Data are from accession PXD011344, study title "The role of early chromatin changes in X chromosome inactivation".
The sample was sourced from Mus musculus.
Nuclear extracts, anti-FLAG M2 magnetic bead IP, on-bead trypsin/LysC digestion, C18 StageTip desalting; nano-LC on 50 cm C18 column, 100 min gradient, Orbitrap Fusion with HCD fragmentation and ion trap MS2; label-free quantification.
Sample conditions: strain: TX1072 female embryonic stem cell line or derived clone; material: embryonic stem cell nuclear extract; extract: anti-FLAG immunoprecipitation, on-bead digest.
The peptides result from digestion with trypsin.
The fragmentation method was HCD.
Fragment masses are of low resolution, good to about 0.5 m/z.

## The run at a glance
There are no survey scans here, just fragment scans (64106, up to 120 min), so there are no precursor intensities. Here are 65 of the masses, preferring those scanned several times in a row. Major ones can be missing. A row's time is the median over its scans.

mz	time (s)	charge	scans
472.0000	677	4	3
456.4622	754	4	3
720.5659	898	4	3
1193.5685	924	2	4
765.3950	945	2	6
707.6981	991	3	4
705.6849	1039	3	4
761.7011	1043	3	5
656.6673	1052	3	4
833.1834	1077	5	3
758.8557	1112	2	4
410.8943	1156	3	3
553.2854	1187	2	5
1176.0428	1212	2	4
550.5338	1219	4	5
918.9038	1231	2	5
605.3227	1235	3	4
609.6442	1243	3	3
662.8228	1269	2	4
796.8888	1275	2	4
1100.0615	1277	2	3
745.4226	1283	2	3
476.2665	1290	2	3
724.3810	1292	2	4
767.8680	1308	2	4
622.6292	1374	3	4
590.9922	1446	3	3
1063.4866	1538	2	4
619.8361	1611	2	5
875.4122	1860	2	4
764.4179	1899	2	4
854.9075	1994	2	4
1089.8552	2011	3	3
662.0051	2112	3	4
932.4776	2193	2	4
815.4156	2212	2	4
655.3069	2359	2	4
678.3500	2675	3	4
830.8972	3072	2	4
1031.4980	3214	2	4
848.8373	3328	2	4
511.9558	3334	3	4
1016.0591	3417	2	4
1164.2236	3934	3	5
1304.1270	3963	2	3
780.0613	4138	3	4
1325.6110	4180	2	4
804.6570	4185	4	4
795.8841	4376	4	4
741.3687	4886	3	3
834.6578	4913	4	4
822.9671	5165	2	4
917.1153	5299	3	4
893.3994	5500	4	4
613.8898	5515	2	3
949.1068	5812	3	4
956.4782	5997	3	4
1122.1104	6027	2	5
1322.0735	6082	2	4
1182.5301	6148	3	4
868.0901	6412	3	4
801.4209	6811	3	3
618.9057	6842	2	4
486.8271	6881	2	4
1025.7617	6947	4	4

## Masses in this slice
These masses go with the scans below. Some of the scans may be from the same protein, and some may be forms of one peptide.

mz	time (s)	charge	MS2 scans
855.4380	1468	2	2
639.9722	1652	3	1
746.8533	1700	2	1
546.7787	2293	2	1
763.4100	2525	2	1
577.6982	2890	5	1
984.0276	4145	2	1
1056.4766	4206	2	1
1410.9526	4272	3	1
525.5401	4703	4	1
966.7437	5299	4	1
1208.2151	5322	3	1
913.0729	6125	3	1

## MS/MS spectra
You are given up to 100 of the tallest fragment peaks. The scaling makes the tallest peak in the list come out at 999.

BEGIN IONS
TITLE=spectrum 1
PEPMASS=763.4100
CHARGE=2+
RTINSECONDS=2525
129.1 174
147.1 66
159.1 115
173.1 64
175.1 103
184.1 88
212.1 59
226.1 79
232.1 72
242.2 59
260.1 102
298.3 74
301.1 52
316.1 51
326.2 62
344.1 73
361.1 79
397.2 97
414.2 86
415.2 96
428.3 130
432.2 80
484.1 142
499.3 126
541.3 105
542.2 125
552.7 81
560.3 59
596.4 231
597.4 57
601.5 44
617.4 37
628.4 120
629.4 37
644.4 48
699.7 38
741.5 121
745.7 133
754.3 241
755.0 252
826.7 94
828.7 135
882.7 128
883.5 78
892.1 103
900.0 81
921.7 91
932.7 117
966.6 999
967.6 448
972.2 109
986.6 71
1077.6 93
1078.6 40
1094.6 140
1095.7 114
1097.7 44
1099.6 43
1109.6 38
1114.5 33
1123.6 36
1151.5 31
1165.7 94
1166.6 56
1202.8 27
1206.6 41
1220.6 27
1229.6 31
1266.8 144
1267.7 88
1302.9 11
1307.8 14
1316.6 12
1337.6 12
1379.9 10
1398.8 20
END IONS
Ranked matches:
#1 QMTAQPQLSGPVIR | high
Protein: Methylcytosine dioxygenase TET2 (Tet2, Q4JK59)
Ion assignments:
966.6 y9
967.6 y9 13C
754.3 precursor-H2O++
1266.8 y12
1094.6 y10
542.2 b5-H2O
741.5 y7
628.4 y6
1095.7 y10 13C
541.3 y5
175.1 y1
260.1 b2
415.2 b4-NH3
1165.7 y11
1077.6 y10-NH3
1267.7 y12 13C
414.2 b4-H2O
432.2 b4
361.1 b3
344.1 b3-NH3
232.1 a2
242.2 b2-H2O
560.3 b5
1166.6 y11 13C
1078.6 y10-NH3 13C
1220.6 b12-H2O

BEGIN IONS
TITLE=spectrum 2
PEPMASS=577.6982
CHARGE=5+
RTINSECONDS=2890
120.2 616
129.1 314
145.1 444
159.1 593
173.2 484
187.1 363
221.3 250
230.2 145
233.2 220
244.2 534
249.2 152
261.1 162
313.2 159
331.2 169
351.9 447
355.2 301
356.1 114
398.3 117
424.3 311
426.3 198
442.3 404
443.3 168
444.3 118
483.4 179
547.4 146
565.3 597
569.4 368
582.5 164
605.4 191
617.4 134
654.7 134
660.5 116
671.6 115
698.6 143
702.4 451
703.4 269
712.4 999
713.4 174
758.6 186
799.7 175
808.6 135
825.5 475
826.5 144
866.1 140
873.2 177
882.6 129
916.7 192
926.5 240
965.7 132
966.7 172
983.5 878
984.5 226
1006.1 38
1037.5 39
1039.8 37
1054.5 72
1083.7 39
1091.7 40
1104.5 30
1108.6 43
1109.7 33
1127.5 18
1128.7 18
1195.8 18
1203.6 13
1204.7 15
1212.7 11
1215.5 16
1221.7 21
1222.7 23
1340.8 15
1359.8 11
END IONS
Ranked matches:
#1 DAFTTNSTLKPNVHHLATFSPYPTPK | fairly high
Protein: Methylcytosine dioxygenase TET2 (Tet2, Q4JK59)
Ion assignments:
120.2 immonium F
159.1 a2
244.2 y2
173.2 y3++
702.4 y6
351.9 y6++
442.3 y4
187.1 b2
129.1 y1-H2O
424.3 y4-H2O
703.4 y6 13C
605.4 y5
1108.6 y10
1091.7 y10-NH3
1037.5 y9
1039.8 b19-H2O++
1109.7 y10 13C
1221.7 y11

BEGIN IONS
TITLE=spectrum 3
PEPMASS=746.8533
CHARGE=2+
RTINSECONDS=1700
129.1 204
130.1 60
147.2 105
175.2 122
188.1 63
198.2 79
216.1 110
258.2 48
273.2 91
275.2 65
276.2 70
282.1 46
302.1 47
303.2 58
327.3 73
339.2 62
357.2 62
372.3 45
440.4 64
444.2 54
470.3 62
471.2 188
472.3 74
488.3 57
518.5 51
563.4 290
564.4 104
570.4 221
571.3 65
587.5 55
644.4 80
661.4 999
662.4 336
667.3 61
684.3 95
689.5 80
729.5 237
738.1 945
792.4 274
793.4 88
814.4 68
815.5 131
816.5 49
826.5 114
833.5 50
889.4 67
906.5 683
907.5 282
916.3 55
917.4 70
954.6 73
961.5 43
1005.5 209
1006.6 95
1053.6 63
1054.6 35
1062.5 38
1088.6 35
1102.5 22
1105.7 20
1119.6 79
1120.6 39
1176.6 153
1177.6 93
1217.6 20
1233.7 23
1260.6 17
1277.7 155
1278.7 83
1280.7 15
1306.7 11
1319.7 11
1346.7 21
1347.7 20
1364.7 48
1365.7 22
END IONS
Ranked matches:
#1 QSTGNVNMPGGFQR | high
Protein: Methylcytosine dioxygenase TET2 (Tet2, Q4JK59)
Ion assignments:
661.4 y6
738.1 precursor-H2O++
906.5 y8
662.4 y6 13C
907.5 y8 13C
792.4 y7
570.4 b6-NH3
1005.5 y9
471.2 b5-NH3
1277.7 y12
1176.6 y11
815.5 b8-NH3
175.2 y1
216.1 b2
1006.6 y9 13C
684.3 b7-NH3
1177.6 y11 13C
793.4 y7 13C
1278.7 y12 13C
644.4 y6-NH3
1119.6 y10
198.2 b2-H2O
472.3 b5-NH3 13C
814.4 b8-H2O
889.4 y8-NH3
571.3 b6-NH3 13C
188.1 a2
357.2 b4-NH3
470.3 b5-H2O
303.2 y2
488.3 b5
816.5 b8-NH3 13C
1364.7 y13
1120.6 y10 13C
1365.7 y13 13C
1102.5 y10-NH3
1346.7 y13-H2O
1260.6 y12-NH3

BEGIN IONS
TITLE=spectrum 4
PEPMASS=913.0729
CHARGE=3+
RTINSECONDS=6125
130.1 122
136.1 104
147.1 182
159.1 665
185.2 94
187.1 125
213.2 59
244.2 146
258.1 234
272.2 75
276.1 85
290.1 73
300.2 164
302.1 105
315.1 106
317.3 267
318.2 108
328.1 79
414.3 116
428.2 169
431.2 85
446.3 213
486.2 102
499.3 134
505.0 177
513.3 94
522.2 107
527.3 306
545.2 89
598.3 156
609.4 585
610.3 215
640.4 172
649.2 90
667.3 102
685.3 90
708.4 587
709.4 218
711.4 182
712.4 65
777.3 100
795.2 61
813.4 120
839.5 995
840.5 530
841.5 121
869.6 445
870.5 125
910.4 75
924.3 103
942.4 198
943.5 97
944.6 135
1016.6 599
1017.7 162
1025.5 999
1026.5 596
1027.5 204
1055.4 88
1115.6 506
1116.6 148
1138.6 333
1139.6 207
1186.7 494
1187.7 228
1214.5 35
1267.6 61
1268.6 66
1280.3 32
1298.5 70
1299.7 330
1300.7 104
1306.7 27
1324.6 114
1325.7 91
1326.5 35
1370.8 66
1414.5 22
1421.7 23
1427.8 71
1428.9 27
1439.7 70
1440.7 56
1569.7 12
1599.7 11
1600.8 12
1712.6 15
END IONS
Ranked matches:
#1 SSTMDYQELNEDGELWMVYEGLK | high
Protein: Unconventional myosin-Va (Myo5a, D3Z4J3)
Ion assignments:
1025.5 y8
839.5 y7
159.1 immonium W
1026.5 y8 13C
708.4 y6
609.4 y5
840.5 y7 13C
1138.6 y9
317.3 y3
258.1 b3-H2O
709.4 y6 13C
610.3 y5 13C
446.3 y4
1139.6 y9 13C
942.4 b8
711.4 y12-H2O++
147.1 y1
428.2 y4-H2O
300.2 y3-NH3
130.1 y1-NH3
813.4 b7
1324.6 y11
522.2 b5
136.1 immonium Y
924.3 b8-H2O
667.3 b6-H2O
943.5 b8 13C
513.3 y8++
685.3 b6
1055.4 b9
276.1 b3
1298.5 b11
1439.7 y12
1267.6 y10
795.2 b7-H2O
1440.7 y12 13C
1306.7 y11-H2O
1421.7 y12-H2O
1712.6 b15
1600.8 b14 13C
1599.7 b14

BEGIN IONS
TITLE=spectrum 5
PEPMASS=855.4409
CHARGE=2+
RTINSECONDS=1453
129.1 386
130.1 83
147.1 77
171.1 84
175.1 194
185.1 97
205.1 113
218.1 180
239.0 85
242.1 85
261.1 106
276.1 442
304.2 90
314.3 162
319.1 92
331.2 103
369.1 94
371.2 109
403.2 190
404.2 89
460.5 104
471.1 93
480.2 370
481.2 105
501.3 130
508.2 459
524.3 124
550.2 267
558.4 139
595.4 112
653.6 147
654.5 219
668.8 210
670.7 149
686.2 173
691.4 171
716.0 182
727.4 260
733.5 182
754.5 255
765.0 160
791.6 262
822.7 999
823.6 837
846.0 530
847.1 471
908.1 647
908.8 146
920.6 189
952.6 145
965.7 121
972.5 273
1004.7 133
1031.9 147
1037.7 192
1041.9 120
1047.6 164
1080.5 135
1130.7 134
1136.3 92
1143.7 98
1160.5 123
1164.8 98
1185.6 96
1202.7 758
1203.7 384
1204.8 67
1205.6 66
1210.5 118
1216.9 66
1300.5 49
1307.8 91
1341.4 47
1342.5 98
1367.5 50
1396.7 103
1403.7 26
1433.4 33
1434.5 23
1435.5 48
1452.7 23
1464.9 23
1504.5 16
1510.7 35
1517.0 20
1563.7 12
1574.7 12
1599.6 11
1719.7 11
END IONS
Ranked matches:
#1 GQQGHPNASAVLFGQAK | high
Protein: PAX-interacting protein 1 (Paxip1, Q6NZQ4)
Ion assignments:
1202.7 y12
846.0 precursor-H2O++
508.2 b5
129.1 y1-H2O
1203.7 y12 13C
480.2 a5
550.2 y5
654.5 b13++
403.2 y4
920.6 y9
218.1 y2
691.4 a7
1047.6 b11
524.3 b11++
1160.5 b12
371.2 b4
1396.7 y14
1185.6 y12-NH3
147.1 y1
1563.7 b16

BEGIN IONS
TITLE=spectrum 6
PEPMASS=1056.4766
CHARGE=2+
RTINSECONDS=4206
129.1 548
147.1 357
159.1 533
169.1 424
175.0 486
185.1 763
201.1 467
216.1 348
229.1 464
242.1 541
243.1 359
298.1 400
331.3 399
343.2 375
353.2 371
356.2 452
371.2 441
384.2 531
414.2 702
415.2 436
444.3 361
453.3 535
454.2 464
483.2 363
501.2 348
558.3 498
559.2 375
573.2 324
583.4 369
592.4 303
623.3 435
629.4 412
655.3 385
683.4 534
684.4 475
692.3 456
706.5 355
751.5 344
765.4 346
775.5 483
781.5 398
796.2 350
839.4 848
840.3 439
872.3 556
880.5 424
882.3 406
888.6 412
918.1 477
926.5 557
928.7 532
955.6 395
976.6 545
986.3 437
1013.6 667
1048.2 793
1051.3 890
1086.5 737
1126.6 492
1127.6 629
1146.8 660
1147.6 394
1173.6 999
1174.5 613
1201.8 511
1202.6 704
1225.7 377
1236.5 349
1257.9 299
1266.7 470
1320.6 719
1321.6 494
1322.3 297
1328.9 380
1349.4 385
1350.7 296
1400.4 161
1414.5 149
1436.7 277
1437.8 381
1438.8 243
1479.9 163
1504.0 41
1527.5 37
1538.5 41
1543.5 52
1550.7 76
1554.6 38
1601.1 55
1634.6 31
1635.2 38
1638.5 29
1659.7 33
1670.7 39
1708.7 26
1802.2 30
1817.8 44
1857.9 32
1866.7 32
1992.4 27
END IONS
Ranked matches:
#1 ALASNTSFFSGCSPIQEESH | fairly high
Protein: Chromosome-associated kinesin KIF4 (Kif4, P33174)
Ion assignments:
1173.6 y11
839.4 y7
185.1 b2
1086.5 y10
1320.6 y12
1174.5 y11 13C
926.5 y8
558.3 b6
1321.6 y12 13C
840.3 y7 13C
629.4 y5
343.2 b4
243.1 y2
501.2 y4
1554.6 y14

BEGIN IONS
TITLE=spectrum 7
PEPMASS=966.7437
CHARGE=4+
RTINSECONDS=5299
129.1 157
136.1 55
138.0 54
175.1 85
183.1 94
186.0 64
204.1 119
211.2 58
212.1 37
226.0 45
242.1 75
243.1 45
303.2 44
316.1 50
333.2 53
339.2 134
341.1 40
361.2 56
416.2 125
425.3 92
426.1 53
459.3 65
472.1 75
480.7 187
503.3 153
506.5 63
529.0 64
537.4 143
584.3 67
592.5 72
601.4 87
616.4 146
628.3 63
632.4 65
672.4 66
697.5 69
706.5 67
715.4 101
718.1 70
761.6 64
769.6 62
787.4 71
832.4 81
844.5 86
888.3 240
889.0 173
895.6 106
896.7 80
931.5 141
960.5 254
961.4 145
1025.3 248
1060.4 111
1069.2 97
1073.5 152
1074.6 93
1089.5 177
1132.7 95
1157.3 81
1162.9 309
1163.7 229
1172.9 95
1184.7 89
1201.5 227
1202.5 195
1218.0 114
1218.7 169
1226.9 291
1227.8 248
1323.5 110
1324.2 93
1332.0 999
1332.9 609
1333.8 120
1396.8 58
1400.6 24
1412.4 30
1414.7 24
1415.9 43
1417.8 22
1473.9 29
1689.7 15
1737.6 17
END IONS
Ranked matches:
#1 KMTQNDNQLQPIQFQYQDNIKNLESEVLSLQR at M+1 | fairly high
#2 KMTQNDNQLQPIQFQYQDN[+0.9840]IKNLESEVLSLQR | very low
Protein: Chromosome-associated kinesin KIF4 (Kif4, P33174)
Ion assignments for the first candidate:
1332.0 y22++
1162.9 y19++
1226.9 y20++
960.5 b8
1025.3 y17++
888.3 y22+++
1201.5 b10
1202.5 b10 13C
480.7 b8++
1089.5 y18++
503.3 y4
1073.5 b9
616.4 y5
961.4 b8 13C
537.4 b9++
931.5 y8
416.2 y3
1060.4 y9
715.4 y6
1074.6 b9 13C
601.4 b10++
844.5 y7
175.1 y1
832.4 b7
472.1 b4-NH3
242.1 b2-H2O
697.5 y6-H2O
706.5 b12++
361.2 b3
136.1 immonium Y
333.2 a3
303.2 y2
1415.9 y12

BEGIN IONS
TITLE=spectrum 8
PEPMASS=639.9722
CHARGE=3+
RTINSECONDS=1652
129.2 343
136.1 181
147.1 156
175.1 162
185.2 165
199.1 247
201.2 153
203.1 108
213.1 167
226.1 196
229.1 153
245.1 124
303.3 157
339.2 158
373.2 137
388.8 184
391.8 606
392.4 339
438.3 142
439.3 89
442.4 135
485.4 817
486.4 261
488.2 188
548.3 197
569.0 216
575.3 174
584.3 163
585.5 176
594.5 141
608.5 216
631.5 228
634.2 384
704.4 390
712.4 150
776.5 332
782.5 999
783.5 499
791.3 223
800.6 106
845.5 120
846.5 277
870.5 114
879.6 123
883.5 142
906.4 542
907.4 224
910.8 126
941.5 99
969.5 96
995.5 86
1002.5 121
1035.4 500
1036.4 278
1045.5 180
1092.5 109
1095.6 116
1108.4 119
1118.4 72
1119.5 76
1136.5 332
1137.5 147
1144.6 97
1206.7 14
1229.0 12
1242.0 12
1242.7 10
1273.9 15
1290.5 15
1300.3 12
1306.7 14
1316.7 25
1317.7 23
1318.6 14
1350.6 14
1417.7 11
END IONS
Ranked matches:
#1 RDSESESDETPTVPQLK | high
Protein: H/ACA ribonucleoprotein complex subunit DKC1 (Dkc1, Q9ESX5)
Ion assignments:
782.5 y7
485.4 y4
391.8 y7++
906.4 b8
1035.4 b9
783.5 y7 13C
704.4 b6
634.2 precursor-H2O+++
129.2 a1 or y1-H2O
1136.5 b10
1036.4 b9 13C
486.4 y4 13C
907.4 b8 13C
791.3 b7
569.0 b10++
488.2 b4
575.3 b5
584.3 y5
147.1 y1
1137.5 b10 13C
883.5 y8
442.4 y8++
1119.5 b10-NH3
1118.4 b10-H2O
1316.7 b12-H2O
1317.7 b12-H2O 13C

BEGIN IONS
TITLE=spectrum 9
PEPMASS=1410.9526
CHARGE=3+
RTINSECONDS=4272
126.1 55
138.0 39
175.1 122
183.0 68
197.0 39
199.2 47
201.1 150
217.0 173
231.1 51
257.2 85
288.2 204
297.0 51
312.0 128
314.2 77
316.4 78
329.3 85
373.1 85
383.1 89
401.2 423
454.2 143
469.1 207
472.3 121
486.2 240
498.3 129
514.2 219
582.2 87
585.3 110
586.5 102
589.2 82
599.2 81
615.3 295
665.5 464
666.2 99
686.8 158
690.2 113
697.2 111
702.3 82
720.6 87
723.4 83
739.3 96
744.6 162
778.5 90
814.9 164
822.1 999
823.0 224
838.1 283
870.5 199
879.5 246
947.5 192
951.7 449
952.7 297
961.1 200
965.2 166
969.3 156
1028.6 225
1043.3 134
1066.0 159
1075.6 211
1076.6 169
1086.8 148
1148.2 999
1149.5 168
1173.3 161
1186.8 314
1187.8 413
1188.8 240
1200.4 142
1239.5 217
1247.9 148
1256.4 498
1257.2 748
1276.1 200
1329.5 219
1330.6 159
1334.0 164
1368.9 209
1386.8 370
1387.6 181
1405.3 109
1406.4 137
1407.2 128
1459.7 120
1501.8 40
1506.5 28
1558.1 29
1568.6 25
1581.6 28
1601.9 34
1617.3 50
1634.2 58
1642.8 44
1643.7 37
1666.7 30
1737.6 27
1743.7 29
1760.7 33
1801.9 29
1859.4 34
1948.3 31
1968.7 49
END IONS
Ranked matches:
#1 LSEALAEDGNYSAVGFTYGSDYYDPSEPTEEEEPSKQR | fairly high
Protein: Splicing factor, suppressor of white-apricot homolog (Sfswap, Q3USH5)
Ion assignments:
822.1 y14++
665.5 y11++
401.2 b4
1386.8 b26++
615.3 y5
879.5 y15++
486.2 a5
514.2 b5
1329.5 y11
961.1 y16++
744.6 y6
1173.3 y31+++
1330.6 y11 13C
201.1 b2
1406.4 y24++
312.0 b3-H2O
175.1 y1
1459.7 b15-H2O
585.3 b6
1405.3 precursor-H2O+++
383.1 b4-H2O
373.1 a4 or y6++
183.0 b2-H2O
1642.8 y14
1643.7 y14 13C
1859.4 y33++

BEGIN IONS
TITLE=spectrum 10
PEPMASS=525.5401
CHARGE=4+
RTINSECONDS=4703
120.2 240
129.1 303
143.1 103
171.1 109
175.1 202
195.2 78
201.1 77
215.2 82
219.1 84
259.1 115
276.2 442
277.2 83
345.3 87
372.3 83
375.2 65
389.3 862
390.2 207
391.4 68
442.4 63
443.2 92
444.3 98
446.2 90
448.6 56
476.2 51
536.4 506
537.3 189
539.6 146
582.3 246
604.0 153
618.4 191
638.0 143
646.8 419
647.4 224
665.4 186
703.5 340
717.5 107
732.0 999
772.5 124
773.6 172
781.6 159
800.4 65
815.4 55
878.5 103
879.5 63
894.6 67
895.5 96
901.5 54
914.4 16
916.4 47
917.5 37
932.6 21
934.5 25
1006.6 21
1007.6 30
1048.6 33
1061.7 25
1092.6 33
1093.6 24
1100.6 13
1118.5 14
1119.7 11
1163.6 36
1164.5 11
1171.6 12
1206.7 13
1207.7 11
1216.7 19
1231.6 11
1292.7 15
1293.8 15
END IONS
Ranked matches: no confident match

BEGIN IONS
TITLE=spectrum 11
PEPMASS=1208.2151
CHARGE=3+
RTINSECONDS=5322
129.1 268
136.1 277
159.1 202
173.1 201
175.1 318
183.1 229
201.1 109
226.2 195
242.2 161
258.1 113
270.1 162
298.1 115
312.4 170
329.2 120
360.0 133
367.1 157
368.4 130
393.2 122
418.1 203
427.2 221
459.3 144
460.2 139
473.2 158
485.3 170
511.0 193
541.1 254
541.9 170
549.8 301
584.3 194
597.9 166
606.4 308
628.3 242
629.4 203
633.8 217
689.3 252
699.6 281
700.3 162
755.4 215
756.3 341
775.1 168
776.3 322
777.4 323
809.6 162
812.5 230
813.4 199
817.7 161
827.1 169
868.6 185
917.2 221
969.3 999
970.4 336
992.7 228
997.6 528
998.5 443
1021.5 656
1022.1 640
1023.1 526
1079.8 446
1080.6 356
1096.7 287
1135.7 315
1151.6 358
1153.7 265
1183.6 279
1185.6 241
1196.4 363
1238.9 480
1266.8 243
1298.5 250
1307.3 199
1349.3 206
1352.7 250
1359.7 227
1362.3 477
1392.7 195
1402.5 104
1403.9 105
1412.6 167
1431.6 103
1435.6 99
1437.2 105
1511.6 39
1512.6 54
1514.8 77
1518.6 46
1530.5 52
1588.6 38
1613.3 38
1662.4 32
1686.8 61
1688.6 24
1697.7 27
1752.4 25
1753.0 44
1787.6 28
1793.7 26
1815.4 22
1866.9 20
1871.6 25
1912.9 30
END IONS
Ranked matches:
#1 GGAVAADGRIEPGDMLLQVNDMNFEN[+0.9840]MSNDDAVR | medium
Protein: Segment polarity protein dishevelled homolog DVL-2 (Dvl2, Q60838), if the peptide is right
Ion assignments:
1022.1 y9 or y27-H2O+++
997.6 b11
1151.6 y10 or b13
756.3 b16++
776.3 y7
175.1 y1
699.6 b15++
689.3 y6
1298.5 y11
812.5 b17++
427.2 b6
917.2 b19-H2O++
633.8 b14++
755.4 b9
173.1 y3++
868.6 b10
1412.6 y12
1512.6 y26++
1871.6 y16

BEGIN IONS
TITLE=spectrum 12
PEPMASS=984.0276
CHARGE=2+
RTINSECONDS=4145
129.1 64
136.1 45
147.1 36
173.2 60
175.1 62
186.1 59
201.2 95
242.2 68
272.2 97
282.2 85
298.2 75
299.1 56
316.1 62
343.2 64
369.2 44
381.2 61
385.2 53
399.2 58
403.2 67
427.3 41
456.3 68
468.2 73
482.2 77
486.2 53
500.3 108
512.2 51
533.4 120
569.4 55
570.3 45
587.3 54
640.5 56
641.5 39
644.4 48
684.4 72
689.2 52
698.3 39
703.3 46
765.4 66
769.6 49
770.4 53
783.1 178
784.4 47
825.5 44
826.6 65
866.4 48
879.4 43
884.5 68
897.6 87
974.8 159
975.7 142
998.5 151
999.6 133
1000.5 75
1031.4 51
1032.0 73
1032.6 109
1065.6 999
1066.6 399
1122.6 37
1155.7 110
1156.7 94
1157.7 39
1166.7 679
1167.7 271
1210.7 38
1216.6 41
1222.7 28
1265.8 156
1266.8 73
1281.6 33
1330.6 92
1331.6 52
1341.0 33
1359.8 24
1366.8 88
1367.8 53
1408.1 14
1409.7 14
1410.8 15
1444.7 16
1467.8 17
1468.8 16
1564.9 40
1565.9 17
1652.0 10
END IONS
Ranked matches:
#1 DSISPTTVTPPSQSLLAPR | high
Protein: Methylcytosine dioxygenase TET2 (Tet2, Q4JK59)
Ion assignments:
1065.6 y10
1166.7 y11
1066.6 y10 13C
1167.7 y11 13C
783.1 y15++
974.8 precursor-H2O++
1265.8 y12
999.6 b10
533.4 y10++
1155.7 a12
500.3 b5
272.2 y2
1366.8 y13
482.2 b5-H2O
298.2 b3-H2O
1000.5 b10 13C
1266.8 y12 13C
684.4 b7-H2O
456.3 y4
884.5 b9-H2O
403.2 b4
826.6 y16++
343.2 y3
316.1 b3
186.1 b2-NH3
569.4 y5
1367.8 y13 13C
385.2 b4-H2O
1564.9 y15
1565.9 y15 13C
1467.8 y14
1468.8 y14 13C
1652.0 y16

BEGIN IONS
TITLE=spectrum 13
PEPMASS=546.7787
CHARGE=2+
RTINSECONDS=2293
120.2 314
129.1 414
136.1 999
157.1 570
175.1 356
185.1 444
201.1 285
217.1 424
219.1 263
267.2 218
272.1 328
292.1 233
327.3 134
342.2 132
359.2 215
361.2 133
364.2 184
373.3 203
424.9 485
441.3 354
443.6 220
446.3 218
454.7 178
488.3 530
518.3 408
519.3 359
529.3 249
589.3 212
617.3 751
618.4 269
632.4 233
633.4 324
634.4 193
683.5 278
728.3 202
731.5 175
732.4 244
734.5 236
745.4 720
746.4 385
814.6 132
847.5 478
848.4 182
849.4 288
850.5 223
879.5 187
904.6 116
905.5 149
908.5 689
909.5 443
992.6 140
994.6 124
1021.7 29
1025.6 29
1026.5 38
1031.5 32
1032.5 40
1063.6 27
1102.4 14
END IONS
Ranked matches:
#1 ALYQECIPR | high
Protein: Methylcytosine dioxygenase TET2 (Tet2, Q4JK59)
Ion assignments:
136.1 immonium Y
617.3 y5
745.4 y6
908.5 y7
157.1 a2
488.3 y4
185.1 b2
909.5 y7 13C
746.4 y6 13C
175.1 y1
272.1 y2
618.4 y5 13C
373.3 y6++
728.3 y6-NH3
364.2 y6-H2O++
454.7 y7++
1021.7 y8

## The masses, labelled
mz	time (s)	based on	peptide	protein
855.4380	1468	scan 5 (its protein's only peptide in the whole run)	GQQGHPNASAVLFGQAK	Paxip1 (rests on one peptide)
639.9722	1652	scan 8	RDSESESDETPTVPQLK	Dkc1
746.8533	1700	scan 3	QSTGNVNMPGGFQR	Tet2
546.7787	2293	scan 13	ALYQECIPR	Tet2
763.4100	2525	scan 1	QMTAQPQLSGPVIR	Tet2
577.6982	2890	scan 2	DAFTTNSTLKPNVHHLATFSPYPTPK	Tet2
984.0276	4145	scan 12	DSISPTTVTPPSQSLLAPR	Tet2
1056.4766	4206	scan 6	ALASNTSFFSGCSPIQEESH	Kif4
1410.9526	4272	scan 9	LSEALAEDGNYSAVGFTYGSDYYDPSEPTEEEEPSKQR	Sfswap
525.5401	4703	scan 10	unknown	-
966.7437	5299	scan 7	KMTQNDNQLQPIQFQYQDNIKNLESEVLSLQR at M+1	Kif4
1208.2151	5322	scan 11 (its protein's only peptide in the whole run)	GGAVAADGRIEPGDMLLQVNDMNFEN[+0.9840]MSNDDAVR (uncertain)	Dvl2, if the peptide is right (rests on one peptide)
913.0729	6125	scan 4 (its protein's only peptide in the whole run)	SSTMDYQELNEDGELWMVYEGLK	Myo5a (rests on one peptide)

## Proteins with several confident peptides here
- Scans 1, 2, 3, 12 and 13: 5 peptides of Methylcytosine dioxygenase TET2 (Tet2, Q4JK59). These scans cover residues 373-391, 564-577, 616-624, 1426-1439 and 1628-1653 of its 1912 residues.
- Scans 6 and 7: 2 peptides of Chromosome-associated kinesin KIF4 (Kif4, P33174). These scans cover residues 543-574 and 1212-1231 of its 1231 residues.